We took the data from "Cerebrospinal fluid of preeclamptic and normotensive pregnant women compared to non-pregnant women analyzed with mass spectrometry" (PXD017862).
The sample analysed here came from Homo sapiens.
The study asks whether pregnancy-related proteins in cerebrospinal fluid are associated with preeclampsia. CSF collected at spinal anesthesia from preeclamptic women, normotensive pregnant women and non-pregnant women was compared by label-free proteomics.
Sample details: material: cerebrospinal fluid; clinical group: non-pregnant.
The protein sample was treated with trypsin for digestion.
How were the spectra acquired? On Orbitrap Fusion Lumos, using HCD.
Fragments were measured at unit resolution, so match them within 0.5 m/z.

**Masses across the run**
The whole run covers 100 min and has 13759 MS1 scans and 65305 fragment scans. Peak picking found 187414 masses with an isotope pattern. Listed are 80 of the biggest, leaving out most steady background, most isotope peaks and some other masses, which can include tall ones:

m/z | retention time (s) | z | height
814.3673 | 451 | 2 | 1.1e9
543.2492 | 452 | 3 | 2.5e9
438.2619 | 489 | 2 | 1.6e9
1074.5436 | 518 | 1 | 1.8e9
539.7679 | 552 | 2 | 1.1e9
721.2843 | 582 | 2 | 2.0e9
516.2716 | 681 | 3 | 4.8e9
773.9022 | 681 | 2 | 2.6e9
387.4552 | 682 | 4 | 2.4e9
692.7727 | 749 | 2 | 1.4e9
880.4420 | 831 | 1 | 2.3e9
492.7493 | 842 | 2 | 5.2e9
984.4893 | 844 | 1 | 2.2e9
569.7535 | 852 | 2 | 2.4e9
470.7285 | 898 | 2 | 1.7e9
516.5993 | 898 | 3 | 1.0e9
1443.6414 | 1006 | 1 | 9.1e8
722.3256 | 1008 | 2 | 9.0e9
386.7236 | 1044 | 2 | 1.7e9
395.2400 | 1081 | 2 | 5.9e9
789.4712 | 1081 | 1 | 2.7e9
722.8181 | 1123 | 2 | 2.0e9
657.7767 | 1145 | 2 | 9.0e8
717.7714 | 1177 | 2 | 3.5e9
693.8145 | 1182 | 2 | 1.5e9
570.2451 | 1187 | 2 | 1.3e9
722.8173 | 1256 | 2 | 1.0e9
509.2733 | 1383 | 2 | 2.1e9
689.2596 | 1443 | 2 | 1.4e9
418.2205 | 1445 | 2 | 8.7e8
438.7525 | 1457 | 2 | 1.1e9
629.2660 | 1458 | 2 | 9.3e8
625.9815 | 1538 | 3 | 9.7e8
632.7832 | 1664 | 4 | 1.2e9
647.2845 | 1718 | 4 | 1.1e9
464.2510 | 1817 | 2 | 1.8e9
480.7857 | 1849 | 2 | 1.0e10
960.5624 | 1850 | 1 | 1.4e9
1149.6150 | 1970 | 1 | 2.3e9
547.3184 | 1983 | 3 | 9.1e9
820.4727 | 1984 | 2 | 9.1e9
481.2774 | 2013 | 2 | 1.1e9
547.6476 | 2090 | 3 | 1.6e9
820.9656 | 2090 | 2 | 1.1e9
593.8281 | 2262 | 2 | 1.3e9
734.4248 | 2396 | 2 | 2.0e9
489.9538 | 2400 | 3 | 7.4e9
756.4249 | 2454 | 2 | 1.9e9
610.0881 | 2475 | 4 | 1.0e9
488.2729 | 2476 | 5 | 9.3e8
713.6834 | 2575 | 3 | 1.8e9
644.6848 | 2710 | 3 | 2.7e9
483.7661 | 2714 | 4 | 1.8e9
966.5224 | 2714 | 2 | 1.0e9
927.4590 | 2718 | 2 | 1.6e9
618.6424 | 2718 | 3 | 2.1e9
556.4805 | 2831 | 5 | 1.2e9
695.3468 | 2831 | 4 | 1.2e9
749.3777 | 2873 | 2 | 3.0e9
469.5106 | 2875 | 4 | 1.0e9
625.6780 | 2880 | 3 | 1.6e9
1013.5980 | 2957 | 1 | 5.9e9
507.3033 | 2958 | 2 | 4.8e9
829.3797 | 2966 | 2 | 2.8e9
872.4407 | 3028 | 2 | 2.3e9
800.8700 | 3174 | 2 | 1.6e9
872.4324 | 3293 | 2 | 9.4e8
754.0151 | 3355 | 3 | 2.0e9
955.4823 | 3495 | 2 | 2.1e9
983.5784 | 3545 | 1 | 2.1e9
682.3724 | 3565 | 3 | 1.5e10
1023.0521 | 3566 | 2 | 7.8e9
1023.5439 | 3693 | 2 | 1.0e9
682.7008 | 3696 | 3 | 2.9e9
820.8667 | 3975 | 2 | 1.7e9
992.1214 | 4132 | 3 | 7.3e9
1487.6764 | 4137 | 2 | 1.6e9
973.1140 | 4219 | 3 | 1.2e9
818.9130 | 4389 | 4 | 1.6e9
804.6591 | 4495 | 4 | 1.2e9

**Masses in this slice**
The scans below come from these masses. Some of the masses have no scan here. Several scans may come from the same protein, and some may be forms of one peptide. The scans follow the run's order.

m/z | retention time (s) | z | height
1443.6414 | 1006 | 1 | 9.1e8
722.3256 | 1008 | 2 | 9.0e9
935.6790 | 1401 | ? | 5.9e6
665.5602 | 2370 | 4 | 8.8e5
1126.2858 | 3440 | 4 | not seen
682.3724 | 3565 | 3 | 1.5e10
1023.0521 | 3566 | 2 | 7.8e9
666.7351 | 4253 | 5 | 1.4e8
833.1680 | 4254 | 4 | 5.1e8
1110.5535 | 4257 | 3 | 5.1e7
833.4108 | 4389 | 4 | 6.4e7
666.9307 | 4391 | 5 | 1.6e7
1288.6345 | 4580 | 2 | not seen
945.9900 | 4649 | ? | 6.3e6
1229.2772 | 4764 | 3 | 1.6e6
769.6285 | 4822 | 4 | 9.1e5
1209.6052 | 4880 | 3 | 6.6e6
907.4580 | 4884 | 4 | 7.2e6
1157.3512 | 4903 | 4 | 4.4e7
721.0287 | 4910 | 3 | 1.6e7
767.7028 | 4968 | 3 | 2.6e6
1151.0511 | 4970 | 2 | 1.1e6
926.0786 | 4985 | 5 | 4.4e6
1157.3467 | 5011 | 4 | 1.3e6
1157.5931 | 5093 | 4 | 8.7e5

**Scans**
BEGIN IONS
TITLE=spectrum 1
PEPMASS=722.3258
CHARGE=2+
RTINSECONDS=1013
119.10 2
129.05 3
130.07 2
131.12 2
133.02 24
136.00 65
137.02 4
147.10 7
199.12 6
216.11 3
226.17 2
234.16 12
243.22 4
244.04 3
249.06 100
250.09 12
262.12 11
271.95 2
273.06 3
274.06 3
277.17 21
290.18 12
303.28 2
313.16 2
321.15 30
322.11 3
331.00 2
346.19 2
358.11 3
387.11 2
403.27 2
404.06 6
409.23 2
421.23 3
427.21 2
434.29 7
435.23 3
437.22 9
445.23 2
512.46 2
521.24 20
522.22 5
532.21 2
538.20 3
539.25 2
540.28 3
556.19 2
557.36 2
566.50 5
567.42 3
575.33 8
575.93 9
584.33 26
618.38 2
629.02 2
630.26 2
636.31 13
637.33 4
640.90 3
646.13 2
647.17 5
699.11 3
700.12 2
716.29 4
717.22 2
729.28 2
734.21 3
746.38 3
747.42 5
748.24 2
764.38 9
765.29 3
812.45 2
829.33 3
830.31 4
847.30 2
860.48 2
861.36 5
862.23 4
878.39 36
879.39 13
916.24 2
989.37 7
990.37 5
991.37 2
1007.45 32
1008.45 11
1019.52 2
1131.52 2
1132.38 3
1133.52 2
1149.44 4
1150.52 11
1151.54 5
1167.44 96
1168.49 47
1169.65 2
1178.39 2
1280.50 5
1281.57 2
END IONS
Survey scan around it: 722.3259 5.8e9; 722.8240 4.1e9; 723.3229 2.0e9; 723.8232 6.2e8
Ion assignments:
129.05	y1-H2O
147.10	y1
216.11	y2-H2O
234.16	y2
249.06	a2
277.17	b2
321.15	y3
409.23	a3
434.29	y4
437.22	b3
521.24	y5
522.22	y5+i
538.20	a4
584.33	y10(2+)
618.38	y6-H2O
636.31	y6
637.33	y6+i
640.90	y11(2+)
746.38	y7-H2O
747.42	y7-NH3
748.24	y7-NH3+i
764.38	y7
765.29	y7+i
861.36	y8-NH3
878.39	y8
879.39	y8+i
989.37	y9-H2O
1007.45	y9
1008.45	y9+i
1149.44	y10-H2O
1150.52	y10-NH3
1151.54	y10-NH3+i
1167.44	y10
1168.49	y10+i
Best match: YIC(+57.02)ENQDSISSK - near certain, 99%
Protein: Albumin (ALB, P02768)

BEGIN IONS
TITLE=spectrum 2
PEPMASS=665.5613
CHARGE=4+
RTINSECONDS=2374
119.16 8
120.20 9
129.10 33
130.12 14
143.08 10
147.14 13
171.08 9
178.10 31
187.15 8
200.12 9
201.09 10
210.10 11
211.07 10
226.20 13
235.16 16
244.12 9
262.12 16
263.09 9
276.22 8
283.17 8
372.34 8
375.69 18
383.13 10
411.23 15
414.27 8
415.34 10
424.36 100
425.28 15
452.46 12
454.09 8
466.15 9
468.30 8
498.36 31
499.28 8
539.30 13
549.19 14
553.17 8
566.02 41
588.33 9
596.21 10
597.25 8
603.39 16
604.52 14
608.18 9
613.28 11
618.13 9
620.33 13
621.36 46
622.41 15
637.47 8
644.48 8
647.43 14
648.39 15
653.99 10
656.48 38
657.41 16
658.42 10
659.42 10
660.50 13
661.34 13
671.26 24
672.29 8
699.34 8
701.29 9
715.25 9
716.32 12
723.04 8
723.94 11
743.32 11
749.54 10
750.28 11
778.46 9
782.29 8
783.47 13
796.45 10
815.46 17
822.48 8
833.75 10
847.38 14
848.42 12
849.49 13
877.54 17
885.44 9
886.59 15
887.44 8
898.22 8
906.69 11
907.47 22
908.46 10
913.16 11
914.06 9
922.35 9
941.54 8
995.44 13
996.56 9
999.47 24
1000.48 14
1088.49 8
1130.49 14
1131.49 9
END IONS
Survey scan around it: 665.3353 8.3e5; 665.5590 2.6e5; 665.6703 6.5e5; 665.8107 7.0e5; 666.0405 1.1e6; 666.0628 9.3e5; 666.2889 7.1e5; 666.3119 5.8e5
Ion assignments:
129.10	y1-H2O
147.14	y1
200.12	y2-H2O
414.27	b4
424.36	y7(2+)
553.17	y10(2+)
613.28	y5
637.47	b18(3+)
661.34	precursor-H2O(4+)
750.28	y6
778.46	b14(2+)
847.38	y7
849.49	b16(2+) or y23(3+)
1088.49	b20(2+)
Best match: LAKTYETTLEKCCAAADPHECYAK - near certain, 99%
Protein: Albumin (ALB, P02768)

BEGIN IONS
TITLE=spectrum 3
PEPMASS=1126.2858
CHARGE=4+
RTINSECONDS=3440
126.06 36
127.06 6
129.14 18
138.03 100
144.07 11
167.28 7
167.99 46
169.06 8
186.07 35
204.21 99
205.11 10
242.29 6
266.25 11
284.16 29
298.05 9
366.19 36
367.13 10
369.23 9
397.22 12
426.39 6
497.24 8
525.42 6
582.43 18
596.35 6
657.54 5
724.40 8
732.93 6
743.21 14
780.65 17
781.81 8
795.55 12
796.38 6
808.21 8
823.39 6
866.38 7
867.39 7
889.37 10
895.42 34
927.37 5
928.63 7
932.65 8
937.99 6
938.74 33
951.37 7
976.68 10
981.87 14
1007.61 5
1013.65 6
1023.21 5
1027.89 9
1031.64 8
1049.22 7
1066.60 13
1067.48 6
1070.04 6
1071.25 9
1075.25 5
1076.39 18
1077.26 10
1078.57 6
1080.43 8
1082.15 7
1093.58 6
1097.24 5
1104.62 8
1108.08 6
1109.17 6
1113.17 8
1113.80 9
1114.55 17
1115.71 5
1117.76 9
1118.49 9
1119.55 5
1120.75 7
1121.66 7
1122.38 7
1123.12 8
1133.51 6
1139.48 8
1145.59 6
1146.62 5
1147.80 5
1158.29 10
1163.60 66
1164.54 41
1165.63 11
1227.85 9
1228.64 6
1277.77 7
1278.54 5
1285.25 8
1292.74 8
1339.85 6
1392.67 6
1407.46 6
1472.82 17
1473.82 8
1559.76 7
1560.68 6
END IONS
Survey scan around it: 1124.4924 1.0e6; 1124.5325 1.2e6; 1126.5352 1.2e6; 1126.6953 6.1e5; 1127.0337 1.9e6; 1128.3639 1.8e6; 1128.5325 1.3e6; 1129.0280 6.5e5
Ion assignments:
129.14	y1-H2O
186.07	b3(2+)
242.29	b2
266.25	b4(2+)
582.43	y11(2+)
724.40	y6
780.65	y15(2+)
795.55	y7
796.38	y7+i
866.38	y8
895.42	b22(3+)
981.87	b24(3+)
1013.65	b16(2+)
1049.22	b17(2+)
1066.60	y10
1067.48	y10+i
1076.39	b27(3+)
1113.80	b18(2+)
1145.59	y11-H2O
1163.60	y11
1164.54	y11+i
1227.85	b20(2+)
1559.76	y15
1560.68	y15+i
Best match: LKEC(+57.02)C(+57.02)EKPLLEKSHC(+57.02)IAEVENDEMPADLPSLAADFVESK - near certain, 99%
Protein: Albumin (ALB, P02768)

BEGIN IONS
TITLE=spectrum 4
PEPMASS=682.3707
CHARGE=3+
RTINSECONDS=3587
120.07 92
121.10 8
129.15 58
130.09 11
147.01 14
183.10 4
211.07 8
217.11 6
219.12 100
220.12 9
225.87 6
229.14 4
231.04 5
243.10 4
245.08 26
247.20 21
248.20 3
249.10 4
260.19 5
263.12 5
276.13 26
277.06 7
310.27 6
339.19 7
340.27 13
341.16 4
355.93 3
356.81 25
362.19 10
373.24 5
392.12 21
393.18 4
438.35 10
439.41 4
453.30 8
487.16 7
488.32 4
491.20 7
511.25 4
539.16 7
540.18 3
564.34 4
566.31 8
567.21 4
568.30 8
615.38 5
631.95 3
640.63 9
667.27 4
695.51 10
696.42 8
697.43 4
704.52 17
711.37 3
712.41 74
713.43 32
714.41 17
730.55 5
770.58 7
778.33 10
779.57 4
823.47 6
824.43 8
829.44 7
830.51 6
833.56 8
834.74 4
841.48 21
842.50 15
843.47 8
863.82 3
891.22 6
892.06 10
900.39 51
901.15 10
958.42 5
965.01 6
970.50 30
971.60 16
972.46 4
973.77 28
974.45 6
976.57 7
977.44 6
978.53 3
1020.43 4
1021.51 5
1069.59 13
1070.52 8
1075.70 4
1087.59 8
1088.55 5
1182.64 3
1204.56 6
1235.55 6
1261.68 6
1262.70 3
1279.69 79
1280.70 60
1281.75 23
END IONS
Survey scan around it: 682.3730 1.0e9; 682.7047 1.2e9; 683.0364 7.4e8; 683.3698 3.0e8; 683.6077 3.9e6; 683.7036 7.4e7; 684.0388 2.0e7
Ion assignments:
120.07	imm. F
129.15	y1-H2O
147.01	y1
219.12	a2
229.14	b2-H2O
243.10	y2-NH3
247.20	b2
260.19	y2
356.81	y6(2+)
362.19	b3
373.24	y3
491.20	b4
615.38	y5
640.63	y11(2+)
667.27	b11(2+)
695.51	y12-H2O(2+) or y6-NH3
704.52	y12(2+)
712.41	y6
713.43	y6+i
778.33	y13(2+)
823.47	y7-H2O
824.43	y7-NH3
841.48	y7
900.39	y15(2+)
970.50	y8
971.60	y8+i
973.77	y16(2+)
976.57	b8
1069.59	y9
1070.52	y9+i
1075.70	b9
1182.64	y10
1204.56	b10
1261.68	y11-H2O
1279.69	y11
1280.70	y11+i
Best match: VFDEFKPLVEEPQNLIK - near certain, 99%
Protein: Albumin (ALB, P02768)

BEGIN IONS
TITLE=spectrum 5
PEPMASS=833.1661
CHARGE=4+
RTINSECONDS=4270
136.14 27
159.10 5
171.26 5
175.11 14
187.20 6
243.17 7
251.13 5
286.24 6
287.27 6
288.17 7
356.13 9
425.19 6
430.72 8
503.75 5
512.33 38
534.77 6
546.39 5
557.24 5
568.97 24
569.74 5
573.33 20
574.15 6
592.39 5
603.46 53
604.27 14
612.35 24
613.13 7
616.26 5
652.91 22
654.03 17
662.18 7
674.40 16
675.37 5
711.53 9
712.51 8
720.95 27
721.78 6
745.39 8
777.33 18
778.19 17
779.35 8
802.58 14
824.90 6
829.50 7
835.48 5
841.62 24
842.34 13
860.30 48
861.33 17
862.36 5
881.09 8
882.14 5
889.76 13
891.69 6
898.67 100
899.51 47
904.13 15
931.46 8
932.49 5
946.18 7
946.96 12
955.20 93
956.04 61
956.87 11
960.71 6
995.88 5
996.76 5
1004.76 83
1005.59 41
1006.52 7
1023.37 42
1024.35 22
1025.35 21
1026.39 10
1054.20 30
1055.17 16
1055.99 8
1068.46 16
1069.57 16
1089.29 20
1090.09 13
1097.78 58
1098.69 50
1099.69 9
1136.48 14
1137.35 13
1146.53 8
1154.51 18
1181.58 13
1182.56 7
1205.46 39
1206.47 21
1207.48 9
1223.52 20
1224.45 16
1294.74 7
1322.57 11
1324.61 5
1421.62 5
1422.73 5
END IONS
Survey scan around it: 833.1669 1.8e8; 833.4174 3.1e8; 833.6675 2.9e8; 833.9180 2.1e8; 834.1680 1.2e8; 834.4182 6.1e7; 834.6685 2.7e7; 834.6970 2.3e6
Ion assignments:
136.14	imm. Y
175.11	y1
288.17	b2
430.72	b7(2+)
512.33	b8(2+)
534.77	y9(2+)
568.97	b9(2+)
573.33	y5
574.15	y5+i
612.35	b10(2+)
616.26	b5
674.40	y6
675.37	y6+i
711.53	b12(2+)
720.95	y12(2+)
745.39	b6
777.33	y13(2+)
802.58	y7
824.90	b14(2+)
841.62	y14(2+)
842.34	b7-H2O
860.30	b7
861.33	b7+i
898.67	y15(2+)
931.46	y8
932.49	y8+i
955.20	y16(2+)
1004.76	y17(2+)
1023.37	b8
1024.35	b8+i
1054.20	y18(2+)
1068.46	y9
1097.78	y19(2+)
1136.48	b9
1154.51	y20(2+)
1181.58	y10
1182.56	y10+i
1205.46	b10-H2O
1206.47	b10-H2O+i
1223.52	b10
1224.45	b10+i
1322.57	b11
1421.62	b12
1422.73	y12-H2O
Best match: RMPC(+57.02)AEDYLSVVLNQLC(+57.02)VLHEKTPVSDR - near certain, 99%
Protein: Albumin (ALB, P02768)

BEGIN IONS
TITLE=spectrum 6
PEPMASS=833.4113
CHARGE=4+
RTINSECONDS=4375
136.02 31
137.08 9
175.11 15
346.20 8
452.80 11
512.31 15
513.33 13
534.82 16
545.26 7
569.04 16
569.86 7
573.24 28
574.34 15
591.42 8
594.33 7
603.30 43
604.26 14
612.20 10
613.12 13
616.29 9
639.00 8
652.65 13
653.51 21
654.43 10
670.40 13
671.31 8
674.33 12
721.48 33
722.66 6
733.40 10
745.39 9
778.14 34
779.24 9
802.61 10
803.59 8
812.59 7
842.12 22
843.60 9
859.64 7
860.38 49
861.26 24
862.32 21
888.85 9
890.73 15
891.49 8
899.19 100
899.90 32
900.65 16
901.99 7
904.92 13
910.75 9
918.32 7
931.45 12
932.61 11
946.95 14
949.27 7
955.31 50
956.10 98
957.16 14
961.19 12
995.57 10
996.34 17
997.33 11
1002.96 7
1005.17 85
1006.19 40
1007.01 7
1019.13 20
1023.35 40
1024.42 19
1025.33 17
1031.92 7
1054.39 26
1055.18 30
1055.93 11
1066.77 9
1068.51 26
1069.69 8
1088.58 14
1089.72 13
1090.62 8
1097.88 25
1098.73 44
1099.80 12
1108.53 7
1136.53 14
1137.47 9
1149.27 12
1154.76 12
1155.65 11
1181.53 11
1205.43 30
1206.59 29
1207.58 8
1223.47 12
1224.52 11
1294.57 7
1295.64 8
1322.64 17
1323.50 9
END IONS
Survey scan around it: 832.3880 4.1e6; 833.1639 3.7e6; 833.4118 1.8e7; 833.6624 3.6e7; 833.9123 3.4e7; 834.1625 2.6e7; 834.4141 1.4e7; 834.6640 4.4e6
Ion assignments: no ion series assigned
Best match: no reliable match

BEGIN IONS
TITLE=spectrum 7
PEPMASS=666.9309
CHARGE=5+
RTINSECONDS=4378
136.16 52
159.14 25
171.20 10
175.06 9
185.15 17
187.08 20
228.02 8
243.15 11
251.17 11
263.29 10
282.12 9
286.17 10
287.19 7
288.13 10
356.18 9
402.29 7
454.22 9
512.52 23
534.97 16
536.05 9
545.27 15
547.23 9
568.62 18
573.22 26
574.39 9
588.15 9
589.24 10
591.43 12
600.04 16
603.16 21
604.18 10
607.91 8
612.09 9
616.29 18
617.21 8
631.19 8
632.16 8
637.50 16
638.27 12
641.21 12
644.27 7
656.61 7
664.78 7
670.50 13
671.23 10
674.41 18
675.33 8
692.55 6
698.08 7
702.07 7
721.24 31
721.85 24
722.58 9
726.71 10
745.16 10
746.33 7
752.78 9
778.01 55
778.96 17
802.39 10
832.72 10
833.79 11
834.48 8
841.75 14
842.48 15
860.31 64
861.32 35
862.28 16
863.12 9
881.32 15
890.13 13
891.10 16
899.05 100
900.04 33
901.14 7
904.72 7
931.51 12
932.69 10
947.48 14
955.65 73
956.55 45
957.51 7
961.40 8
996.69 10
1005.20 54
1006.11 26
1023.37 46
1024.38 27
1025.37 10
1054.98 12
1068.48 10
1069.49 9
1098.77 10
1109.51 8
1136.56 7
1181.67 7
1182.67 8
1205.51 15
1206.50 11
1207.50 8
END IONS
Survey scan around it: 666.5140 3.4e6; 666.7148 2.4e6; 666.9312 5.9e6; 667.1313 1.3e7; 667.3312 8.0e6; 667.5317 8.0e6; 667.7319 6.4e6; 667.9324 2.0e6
Ion assignments:
136.16	imm. Y
175.06	y1
288.13	b2
534.97	y9(2+)
545.27	b4
573.22	y5
574.39	y5+i
591.43	y10(2+)
616.29	b5
617.21	b5+i
674.41	y6
675.33	y6+i
802.39	y7
860.31	b7
861.32	b7+i
899.05	y15(2+)
931.51	y8
955.65	y16(2+)
1005.20	y17(2+)
1023.37	b8
1024.38	b8+i
1068.48	y9
1069.49	y9+i
1136.56	b9
1181.67	y10
1205.51	b10-H2O
Best match: RMPC(+57.02)AEDYLSVVLNQ(+0.98)LC(+57.02)VLHEKTPVSDR - long shot, 20%; or RMPC(+57.02)AEDYLSVVLN(+0.98)QLC(+57.02)VLHEKTPVSDR - long shot, 15%; or something else - likely, 65%
Same sequence; the site is what is uncertain.
Protein: Albumin (ALB, P02768), if the peptide is right

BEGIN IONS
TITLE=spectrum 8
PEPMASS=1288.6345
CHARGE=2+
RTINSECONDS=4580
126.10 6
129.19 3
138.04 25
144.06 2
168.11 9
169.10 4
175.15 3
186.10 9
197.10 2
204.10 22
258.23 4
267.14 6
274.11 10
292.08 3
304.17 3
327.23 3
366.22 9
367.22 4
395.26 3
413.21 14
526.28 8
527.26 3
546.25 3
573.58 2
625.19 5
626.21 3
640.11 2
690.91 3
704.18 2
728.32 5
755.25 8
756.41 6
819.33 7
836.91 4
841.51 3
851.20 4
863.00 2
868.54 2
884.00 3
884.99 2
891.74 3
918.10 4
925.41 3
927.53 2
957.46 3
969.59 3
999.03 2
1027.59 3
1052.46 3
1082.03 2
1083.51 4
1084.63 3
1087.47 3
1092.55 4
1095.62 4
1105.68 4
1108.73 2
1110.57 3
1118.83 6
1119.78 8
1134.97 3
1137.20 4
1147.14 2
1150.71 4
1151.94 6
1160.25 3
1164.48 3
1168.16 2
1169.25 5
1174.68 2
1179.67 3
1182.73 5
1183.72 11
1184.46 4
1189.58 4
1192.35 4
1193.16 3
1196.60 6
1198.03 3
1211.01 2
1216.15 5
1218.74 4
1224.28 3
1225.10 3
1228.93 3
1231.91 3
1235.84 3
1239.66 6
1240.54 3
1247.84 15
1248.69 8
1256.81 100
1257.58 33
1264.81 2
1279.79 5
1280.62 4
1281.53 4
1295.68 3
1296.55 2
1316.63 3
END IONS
Ion assignments:
304.17	b2
395.26	y3-H2O
413.21	y3
526.28	y4
527.26	y4+i
704.18	b6
728.32	y6
819.33	b7
841.51	y7
969.59	y8
1083.51	y9
1084.63	y9+i
1164.48	b10-H2O
1196.60	y10
1281.53	b11
1295.68	y11
1296.55	y11+i
Best match: RM(+15.99)PCAEDYLSVVLNQLCVLHEK - very likely, 95%
Protein: Albumin (ALB, P02768)

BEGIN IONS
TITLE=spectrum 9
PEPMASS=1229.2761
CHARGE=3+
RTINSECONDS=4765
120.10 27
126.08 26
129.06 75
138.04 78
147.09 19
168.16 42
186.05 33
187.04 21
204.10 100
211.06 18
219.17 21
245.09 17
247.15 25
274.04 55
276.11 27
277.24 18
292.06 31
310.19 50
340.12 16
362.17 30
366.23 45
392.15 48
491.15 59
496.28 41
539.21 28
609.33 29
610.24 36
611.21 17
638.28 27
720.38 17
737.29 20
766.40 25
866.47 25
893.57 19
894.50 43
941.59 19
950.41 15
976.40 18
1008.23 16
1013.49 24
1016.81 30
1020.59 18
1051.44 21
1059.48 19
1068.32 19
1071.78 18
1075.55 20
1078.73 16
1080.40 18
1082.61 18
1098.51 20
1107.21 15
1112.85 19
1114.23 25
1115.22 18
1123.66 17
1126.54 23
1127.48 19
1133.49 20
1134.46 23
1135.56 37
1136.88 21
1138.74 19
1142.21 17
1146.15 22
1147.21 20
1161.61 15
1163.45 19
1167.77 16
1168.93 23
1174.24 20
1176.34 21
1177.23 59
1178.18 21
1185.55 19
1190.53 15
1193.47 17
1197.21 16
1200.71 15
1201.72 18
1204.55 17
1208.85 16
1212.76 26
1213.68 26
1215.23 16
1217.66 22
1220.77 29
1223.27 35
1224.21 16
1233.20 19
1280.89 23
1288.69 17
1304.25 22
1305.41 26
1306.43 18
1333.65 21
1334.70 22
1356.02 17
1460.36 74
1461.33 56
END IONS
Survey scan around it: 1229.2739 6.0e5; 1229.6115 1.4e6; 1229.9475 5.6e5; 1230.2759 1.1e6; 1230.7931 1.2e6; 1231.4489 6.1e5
Ion assignments:
120.10	imm. F
129.06	y1-H2O
147.09	y1
219.17	a2
247.15	b2
310.19	y2
362.17	b3
491.15	b4
496.28	y4
609.33	y5
638.28	b5
720.38	y6-NH3
737.29	y6
766.40	b6
866.47	y7
893.57	b15(2+)
950.41	y15(2+) or b16(2+)
1013.49	y8
1016.81	y25(3+)
1075.55	b9
1078.73	b18(2+)
1126.54	y9
1127.48	y9+i
1135.56	b19(2+)
1204.55	b10
1223.27	precursor-H2O(3+)
1333.65	b11
1334.70	b11+i
1460.36	y24(2+)
Best match: VFDEFKPLVEEPQNLIKQ(+0.98)NC(+57.02)ELFEQLGEYK as its M+1 isotope - toss-up, 50%; or VFDEFKPLVEEPQ(+0.98)NLIKQNC(+57.02)ELFEQLGEYK as its M+1 isotope - long shot, 35%; or something else - long shot, 15%
Protein: Albumin (ALB, P02768)

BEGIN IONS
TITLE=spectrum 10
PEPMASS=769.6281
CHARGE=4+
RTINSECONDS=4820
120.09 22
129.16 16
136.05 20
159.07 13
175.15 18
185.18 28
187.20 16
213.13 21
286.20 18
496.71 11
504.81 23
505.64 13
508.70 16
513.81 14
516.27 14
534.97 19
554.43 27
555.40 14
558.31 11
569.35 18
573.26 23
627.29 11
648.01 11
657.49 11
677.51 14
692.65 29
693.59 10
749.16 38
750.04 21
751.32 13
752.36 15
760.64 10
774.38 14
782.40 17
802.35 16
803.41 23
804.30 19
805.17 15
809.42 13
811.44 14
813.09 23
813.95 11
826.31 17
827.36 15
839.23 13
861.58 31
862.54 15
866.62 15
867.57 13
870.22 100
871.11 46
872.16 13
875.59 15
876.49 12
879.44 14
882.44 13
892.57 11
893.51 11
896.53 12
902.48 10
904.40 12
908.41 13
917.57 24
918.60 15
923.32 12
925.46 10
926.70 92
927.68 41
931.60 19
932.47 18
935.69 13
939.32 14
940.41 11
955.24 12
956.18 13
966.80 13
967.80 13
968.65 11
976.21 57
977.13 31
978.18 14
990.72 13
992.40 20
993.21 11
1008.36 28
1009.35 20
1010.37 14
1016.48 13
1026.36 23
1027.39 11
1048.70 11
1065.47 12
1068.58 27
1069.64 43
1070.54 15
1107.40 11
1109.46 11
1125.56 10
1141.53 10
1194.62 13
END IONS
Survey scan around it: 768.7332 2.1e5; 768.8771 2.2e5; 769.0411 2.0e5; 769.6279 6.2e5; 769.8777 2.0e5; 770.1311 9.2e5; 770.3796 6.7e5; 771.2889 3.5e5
Relative to scan 5, this peptide measures about 254.15 Da lighter. Shared peaks include that scan's y1, y5, y7, y8 and y9. Shifted by that mass, divided by the ion's charge: scan 5's y18(2+) to 926.70 (y16(2+) here).
Ion assignments:
120.09	a1
136.05	imm. Y
175.15	y1
573.26	y5
749.16	y13(2+)
802.35	y7
813.09	y14(2+)
826.31	b7
870.22	y15(2+)
926.70	y16(2+)
931.60	y8
939.32	b8
940.41	b8+i
976.21	y17(2+)
1008.36	b9-H2O
1009.35	b9-H2O+i
1026.36	b9
1027.39	b9+i
1068.58	y9
1107.40	b10-H2O
1125.56	b10 or y20(2+)
Best match: M(+15.99)PCAEDYLSVVLNQLCVLHEKTPVSDR - likely, 80%; or MP(+15.99)CAEDYLSVVLNQLCVLHEKTPVSDR - long shot, 20%
Same sequence; the site is what is uncertain.
Protein: Albumin (ALB, P02768)

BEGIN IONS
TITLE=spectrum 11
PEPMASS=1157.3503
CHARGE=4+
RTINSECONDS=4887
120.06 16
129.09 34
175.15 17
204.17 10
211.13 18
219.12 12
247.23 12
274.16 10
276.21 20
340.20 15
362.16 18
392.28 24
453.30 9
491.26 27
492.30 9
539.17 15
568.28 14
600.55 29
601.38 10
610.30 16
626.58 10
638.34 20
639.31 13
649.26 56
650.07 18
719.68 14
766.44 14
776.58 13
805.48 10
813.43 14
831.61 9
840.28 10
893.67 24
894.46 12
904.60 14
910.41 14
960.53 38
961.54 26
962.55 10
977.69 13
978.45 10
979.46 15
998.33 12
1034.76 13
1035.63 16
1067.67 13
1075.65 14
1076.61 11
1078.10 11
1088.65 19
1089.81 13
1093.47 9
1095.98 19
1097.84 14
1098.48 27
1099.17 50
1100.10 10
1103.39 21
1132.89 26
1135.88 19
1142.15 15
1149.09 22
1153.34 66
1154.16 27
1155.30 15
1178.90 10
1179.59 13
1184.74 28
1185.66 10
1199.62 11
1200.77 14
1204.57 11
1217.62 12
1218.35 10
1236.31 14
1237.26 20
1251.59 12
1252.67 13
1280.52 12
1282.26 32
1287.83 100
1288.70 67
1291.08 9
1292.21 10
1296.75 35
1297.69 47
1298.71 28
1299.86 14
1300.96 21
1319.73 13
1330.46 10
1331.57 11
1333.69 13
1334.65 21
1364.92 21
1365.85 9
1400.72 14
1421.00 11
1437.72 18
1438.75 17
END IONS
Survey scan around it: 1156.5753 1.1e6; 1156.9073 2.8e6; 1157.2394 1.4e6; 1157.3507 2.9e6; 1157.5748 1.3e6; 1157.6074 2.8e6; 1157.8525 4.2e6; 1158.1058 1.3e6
Ion assignments:
120.06	imm. F
175.15	y1
219.12	a2
247.23	b2
274.16	y2
362.16	b3
491.26	b4
492.30	b4+i
626.58	y10(2+)
638.34	b5
766.44	b6
813.43	y7
893.67	b15(2+)
960.53	y8
961.54	y8+i
1034.76	y17(2+)
1075.65	b9
1076.61	b9+i
1078.10	b18(2+)
1088.65	y9
1089.81	y9+i
1099.17	y18(2+)
1204.57	b10
1236.31	y20(2+)
1251.59	y10
1287.83	y32(3+)
1333.69	b11
1421.00	y23(2+)
1437.72	y12
1438.75	y12+i
Best match: VFDEFKPLVEEPQNLIKQNC(+57.02)ELFEQLGEYKFQNALLVR as its M+1 isotope - very likely, 85%; or something else - long shot, 15%
Protein: Albumin (ALB, P02768)

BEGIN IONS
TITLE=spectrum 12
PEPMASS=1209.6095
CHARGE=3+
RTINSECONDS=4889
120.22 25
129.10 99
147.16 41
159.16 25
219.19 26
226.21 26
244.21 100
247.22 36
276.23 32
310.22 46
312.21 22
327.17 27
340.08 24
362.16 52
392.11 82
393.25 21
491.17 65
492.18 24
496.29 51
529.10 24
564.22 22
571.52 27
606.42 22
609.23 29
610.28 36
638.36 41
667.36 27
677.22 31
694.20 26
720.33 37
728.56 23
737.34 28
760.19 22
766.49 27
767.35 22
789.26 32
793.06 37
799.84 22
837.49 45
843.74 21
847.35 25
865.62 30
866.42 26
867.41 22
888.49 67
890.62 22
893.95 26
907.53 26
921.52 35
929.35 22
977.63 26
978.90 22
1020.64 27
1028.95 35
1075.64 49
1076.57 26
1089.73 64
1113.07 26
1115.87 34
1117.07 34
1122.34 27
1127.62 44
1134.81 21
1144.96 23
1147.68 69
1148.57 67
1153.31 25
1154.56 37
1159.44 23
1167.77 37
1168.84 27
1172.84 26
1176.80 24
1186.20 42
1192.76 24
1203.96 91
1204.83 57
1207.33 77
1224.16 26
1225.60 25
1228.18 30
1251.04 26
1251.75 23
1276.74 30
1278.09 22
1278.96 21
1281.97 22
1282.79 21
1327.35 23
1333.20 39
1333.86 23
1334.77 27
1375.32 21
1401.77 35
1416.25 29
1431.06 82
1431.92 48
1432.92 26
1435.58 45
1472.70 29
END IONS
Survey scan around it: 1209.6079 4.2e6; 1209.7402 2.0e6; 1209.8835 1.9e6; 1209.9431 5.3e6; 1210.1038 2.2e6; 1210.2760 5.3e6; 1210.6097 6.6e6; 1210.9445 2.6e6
Compared with scan 4, the neutral mass is about 1581.72 Da heavier. Recurring here: scan 4's b2, b3, b4, b9, b11(2+) and y1. Moved by the same mass, divided by the ion's charge: that scan's y6(2+) to 1147.68 (y19(2+) here).
Ion assignments:
120.22	imm. F
129.10	y1-H2O
147.16	y1
219.19	a2
247.22	b2
310.22	y2
362.16	b3
491.17	b4
492.18	b4+i
496.29	y4
638.36	b5
667.36	b11(2+)
737.34	y6
766.49	b6
921.52	y15(2+)
1075.64	b9
1076.57	b9+i
1127.62	y28(3+)
1147.68	y19(2+)
1203.96	precursor-H2O(3+)
1251.04	b21(2+)
1276.74	y21(2+)
1333.86	b11
1472.70	y12
Best match: VFDEFKPLVEEPQNLIKQNCELFEQLGEYK - near certain, 99%
Protein: Albumin (ALB, P02768)

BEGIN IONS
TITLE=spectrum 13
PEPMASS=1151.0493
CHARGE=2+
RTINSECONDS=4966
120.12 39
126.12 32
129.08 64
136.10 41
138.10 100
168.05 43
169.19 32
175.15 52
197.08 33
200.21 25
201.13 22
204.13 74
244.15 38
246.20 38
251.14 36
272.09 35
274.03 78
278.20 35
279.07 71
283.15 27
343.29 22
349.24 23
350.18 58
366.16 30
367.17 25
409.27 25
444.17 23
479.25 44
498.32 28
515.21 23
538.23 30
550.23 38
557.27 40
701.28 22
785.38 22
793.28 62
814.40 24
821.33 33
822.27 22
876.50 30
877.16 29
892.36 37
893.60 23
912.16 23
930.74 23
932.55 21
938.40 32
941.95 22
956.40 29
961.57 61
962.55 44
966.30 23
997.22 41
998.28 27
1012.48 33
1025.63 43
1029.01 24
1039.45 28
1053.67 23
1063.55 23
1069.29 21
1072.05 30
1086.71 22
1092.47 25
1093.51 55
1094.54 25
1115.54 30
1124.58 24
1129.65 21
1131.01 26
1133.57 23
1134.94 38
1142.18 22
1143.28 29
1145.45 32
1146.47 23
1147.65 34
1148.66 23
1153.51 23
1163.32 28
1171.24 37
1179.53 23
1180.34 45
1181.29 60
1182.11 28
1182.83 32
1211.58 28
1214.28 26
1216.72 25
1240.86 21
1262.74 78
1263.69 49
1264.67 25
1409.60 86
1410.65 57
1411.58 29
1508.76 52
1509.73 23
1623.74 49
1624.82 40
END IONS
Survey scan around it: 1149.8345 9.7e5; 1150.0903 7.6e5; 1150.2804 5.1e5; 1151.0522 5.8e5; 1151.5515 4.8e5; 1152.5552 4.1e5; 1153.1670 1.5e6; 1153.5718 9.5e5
Ion assignments:
120.12	imm. F
136.10	imm. Y
175.15	y1
246.20	y2
251.14	a2
279.07	b2
350.18	b3
409.27	y3
479.25	b4
538.23	y4
550.23	b5
701.28	y5
793.28	b7
814.40	y6
876.50	y14(2+)
892.36	b8
912.16	y15(2+)
961.57	y7
962.55	y7+i
1039.45	b9
1092.47	y8
1093.51	y18(2+)
1124.58	a10
1142.18	precursor-H2O(2+)
1262.74	y10
1263.69	y10+i
1409.60	y11
1410.65	y11+i
1508.76	y12
1509.73	y12+i
1623.74	y13
1624.82	y13+i
Best match: N(+0.98)YAEAKDVFLGMFLYEYAR - near certain, 98%
Protein: Albumin (ALB, P02768)

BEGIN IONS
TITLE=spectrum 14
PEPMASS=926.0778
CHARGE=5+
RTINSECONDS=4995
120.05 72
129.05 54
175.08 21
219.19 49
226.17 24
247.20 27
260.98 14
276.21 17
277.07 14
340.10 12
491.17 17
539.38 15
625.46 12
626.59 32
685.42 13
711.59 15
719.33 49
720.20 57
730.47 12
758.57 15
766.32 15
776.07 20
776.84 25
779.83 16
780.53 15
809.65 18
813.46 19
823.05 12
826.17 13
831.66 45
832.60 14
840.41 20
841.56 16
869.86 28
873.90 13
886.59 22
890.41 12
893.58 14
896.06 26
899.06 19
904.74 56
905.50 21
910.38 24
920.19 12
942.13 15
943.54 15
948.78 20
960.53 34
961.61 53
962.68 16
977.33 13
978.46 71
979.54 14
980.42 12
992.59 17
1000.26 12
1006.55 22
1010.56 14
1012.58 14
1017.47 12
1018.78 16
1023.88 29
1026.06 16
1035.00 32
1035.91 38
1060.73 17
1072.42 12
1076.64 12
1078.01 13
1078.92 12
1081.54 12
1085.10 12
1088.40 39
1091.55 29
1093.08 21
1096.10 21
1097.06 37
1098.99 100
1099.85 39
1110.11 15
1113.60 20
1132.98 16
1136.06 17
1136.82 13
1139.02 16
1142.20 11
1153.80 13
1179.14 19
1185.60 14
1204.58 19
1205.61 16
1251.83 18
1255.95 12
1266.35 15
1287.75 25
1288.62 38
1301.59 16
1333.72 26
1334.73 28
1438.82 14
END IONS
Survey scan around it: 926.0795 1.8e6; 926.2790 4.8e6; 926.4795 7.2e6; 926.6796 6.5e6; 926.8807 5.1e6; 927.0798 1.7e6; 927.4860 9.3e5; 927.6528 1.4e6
Against scan 12, this peptide measures about 999.55 Da heavier. Recurring here: that scan's b2, b4, b6 and b11.
Ion assignments:
120.05	imm. F
175.08	y1
219.19	a2
247.20	b2
491.17	b4
626.59	y10(2+)
685.42	y6
719.33	y12(2+) or b18(3+)
766.32	b6
776.07	y13(2+)
813.46	y7
893.58	b15(2+)
910.38	y22(3+)
943.54	y8-NH3
960.53	y8
978.46	y16(2+)
1035.00	y17(2+)
1088.40	y9
1098.99	y27(3+)
1204.58	b10
1205.61	b10+i
1251.83	y10
1333.72	b11
Best match: VFDEFKPLVEEPQNLIKQNC(+57.02)ELFEQ(+0.98)LGEYKFQNALLVR - likely, 70%; or VFDEFKPLVEEPQNLIKQ(+0.98)NC(+57.02)ELFEQLGEYKFQNALLVR - long shot, 5%; or VFDEFKPLVEEPQNLIKQN(+0.98)C(+57.02)ELFEQLGEYKFQNALLVR - long shot, 5%; or something else - long shot, 20%
Same sequence; the site is what is uncertain.
Protein: Albumin (ALB, P02768), if the peptide is right

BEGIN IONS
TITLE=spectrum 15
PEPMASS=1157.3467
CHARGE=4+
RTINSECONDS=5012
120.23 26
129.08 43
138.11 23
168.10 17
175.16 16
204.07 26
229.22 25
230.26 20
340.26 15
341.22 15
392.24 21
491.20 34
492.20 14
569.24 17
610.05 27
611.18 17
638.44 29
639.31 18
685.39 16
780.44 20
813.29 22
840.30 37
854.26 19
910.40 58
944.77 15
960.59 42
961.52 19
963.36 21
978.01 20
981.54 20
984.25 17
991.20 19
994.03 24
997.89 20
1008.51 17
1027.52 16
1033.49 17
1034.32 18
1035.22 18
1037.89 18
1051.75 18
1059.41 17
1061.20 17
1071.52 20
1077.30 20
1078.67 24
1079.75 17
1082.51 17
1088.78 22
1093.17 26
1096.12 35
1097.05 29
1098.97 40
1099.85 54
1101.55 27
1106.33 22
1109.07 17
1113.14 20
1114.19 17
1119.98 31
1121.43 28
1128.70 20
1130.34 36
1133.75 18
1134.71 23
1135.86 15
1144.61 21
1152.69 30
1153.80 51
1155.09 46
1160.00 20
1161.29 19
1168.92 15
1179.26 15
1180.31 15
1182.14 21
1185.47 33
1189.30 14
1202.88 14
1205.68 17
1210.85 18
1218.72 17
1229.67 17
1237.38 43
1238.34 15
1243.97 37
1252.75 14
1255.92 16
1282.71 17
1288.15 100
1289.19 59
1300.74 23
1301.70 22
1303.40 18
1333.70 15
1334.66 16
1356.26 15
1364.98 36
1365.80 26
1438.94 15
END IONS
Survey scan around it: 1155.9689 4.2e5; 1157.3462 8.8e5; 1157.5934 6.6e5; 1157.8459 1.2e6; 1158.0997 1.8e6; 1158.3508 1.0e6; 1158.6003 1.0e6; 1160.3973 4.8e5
Ion assignments:
120.23	imm. F
175.16	y1
229.22	b2-H2O
491.20	b4
492.20	b4+i
638.44	b5
685.39	y6
840.30	y14(2+)
910.40	y22(3+)
960.59	y8
961.52	y8+i
1078.67	b18(2+)
1088.78	y9
1098.97	y27(3+) or y18(2+)
1179.26	y19(2+)
1288.15	y32(3+)
1300.74	y21(2+)
1333.70	b11
1364.98	y22(2+)
Best match: VFDEFKPLVEEPQNLIKQ(+0.98)NC(+57.02)ELFEQLGEYKFQNALLVR - long shot, 30%; or VFDEFKPLVEEPQNLIKQN(+0.98)C(+57.02)ELFEQLGEYKFQNALLVR - long shot, 15%; or VFDEFKPLVEEPQ(+0.98)NLIKQNC(+57.02)ELFEQLGEYKFQNALLVR - long shot, 10%; or VFDEFKPLVEEPQNLIKQNC(+57.02)ELFEQLGEYKFQNALLVR as its M+1 isotope - long shot, 10%; or something else - long shot, 35%
Protein: Albumin (ALB, P02768), if the peptide is right

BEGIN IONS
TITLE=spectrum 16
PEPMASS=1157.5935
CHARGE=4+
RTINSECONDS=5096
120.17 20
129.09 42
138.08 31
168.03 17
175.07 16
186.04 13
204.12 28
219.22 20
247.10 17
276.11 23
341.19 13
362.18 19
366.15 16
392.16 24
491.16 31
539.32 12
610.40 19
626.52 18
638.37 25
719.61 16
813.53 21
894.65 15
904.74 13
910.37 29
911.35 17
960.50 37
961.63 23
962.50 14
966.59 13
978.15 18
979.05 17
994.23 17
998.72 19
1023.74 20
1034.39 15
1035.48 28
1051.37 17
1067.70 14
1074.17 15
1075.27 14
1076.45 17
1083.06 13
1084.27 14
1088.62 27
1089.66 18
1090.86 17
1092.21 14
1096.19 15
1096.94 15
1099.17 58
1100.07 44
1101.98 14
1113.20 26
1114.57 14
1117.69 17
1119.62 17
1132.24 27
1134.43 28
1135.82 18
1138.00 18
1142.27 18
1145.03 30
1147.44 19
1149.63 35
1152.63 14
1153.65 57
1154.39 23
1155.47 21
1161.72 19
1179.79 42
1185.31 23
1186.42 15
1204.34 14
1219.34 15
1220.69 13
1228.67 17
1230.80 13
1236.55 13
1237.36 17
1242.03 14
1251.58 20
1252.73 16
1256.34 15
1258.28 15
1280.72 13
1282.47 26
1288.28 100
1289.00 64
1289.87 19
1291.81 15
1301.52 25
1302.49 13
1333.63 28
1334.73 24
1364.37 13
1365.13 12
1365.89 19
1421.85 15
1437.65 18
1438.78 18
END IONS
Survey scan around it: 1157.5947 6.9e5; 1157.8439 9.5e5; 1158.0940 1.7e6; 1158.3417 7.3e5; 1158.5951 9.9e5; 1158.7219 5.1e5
Ion assignments:
120.17	imm. F
138.08	y2(2+)
175.07	y1
247.10	b2
362.18	b3
491.16	b4
626.52	y10(2+)
813.53	y7
960.50	y8
961.63	y8+i
1088.62	y9
1089.66	y9+i
1099.17	y27(3+) or y18(2+)
1236.55	y20(2+)
1251.58	y10
1252.73	y10+i
1280.72	b21(2+)
1288.28	y32(3+)
1333.63	b11
1334.73	b11+i
1421.85	y23(2+)
1437.65	y12
1438.78	y12+i
Best match: VFDEFKPLVEEPQNLIKQ(+0.98)N(+0.98)C(+57.02)ELFEQLGEYKFQNALLVR - long shot, 35%; or VFDEFKPLVEEPQNLIKQN(+0.98)C(+57.02)ELFEQLGEYKFQNALLVR as its M+1 isotope - long shot, 20%; or VFDEFKPLVEEPQ(+0.98)NLIKQN(+0.98)C(+57.02)ELFEQLGEYKFQNALLVR - long shot, 5%; or VFDEFKPLVEEPQNLIKQ(+0.98)NC(+57.02)ELFEQ(+0.98)LGEYKFQNALLVR - long shot, 5%; or something else - long shot, 35%
Protein: Albumin (ALB, P02768), if the peptide is right

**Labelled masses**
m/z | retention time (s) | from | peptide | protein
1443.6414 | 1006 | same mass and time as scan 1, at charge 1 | YIC(+57.02)ENQDSISSK | ALB
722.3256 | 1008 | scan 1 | YIC(+57.02)ENQDSISSK | ALB
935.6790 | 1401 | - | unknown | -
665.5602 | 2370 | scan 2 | LAKTYETTLEKCCAAADPHECYAK | ALB
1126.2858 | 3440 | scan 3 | LKEC(+57.02)C(+57.02)EKPLLEKSHC(+57.02)IAEVENDEMPADLPSLAADFVESK | ALB
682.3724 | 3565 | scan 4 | VFDEFKPLVEEPQNLIK | ALB
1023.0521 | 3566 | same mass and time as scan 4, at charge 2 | VFDEFKPLVEEPQNLIK | ALB
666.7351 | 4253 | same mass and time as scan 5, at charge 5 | RMPC(+57.02)AEDYLSVVLNQLC(+57.02)VLHEKTPVSDR | ALB
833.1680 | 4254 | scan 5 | RMPC(+57.02)AEDYLSVVLNQLC(+57.02)VLHEKTPVSDR | ALB
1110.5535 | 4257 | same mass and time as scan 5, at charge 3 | RMPC(+57.02)AEDYLSVVLNQLC(+57.02)VLHEKTPVSDR | ALB
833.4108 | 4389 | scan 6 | unknown | -
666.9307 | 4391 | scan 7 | RMPC(+57.02)AEDYLSVVLNQ(+0.98)LC(+57.02)VLHEKTPVSDR (only a guess) | ALB, if the peptide is right
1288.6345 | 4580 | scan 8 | RM(+15.99)PCAEDYLSVVLNQLCVLHEK | ALB
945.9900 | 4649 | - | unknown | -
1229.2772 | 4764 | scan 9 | VFDEFKPLVEEPQNLIKQ(+0.98)NC(+57.02)ELFEQLGEYK as its M+1 isotope (uncertain) | ALB
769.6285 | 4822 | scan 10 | M(+15.99)PCAEDYLSVVLNQLCVLHEKTPVSDR (site uncertain) | ALB
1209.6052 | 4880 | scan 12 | VFDEFKPLVEEPQNLIKQNCELFEQLGEYK | ALB
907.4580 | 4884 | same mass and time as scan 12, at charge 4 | VFDEFKPLVEEPQNLIKQNCELFEQLGEYK | ALB
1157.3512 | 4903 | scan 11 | VFDEFKPLVEEPQNLIKQNC(+57.02)ELFEQLGEYKFQNALLVR as its M+1 isotope | ALB
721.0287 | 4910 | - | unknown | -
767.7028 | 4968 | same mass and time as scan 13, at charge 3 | N(+0.98)YAEAKDVFLGMFLYEYAR | ALB
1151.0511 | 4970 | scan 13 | N(+0.98)YAEAKDVFLGMFLYEYAR | ALB
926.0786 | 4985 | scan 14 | VFDEFKPLVEEPQNLIKQNC(+57.02)ELFEQ(+0.98)LGEYKFQNALLVR (uncertain) | ALB, if the peptide is right
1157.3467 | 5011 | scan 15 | VFDEFKPLVEEPQNLIKQ(+0.98)NC(+57.02)ELFEQLGEYKFQNALLVR (only a guess) | ALB, if the peptide is right
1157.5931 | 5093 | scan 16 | VFDEFKPLVEEPQNLIKQ(+0.98)N(+0.98)C(+57.02)ELFEQLGEYKFQNALLVR (only a guess) | ALB, if the peptide is right

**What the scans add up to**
- Scans 1, 2, 3, 4, 5, 8, 9, 10, 11, 12 and 13: 10 peptides of Albumin (ALB, P02768). These scans cover residues 287-337, 342-360, 373-434 and 469-496 of its 609 residues. Scans 7, 14, 15 and 16 may belong here too.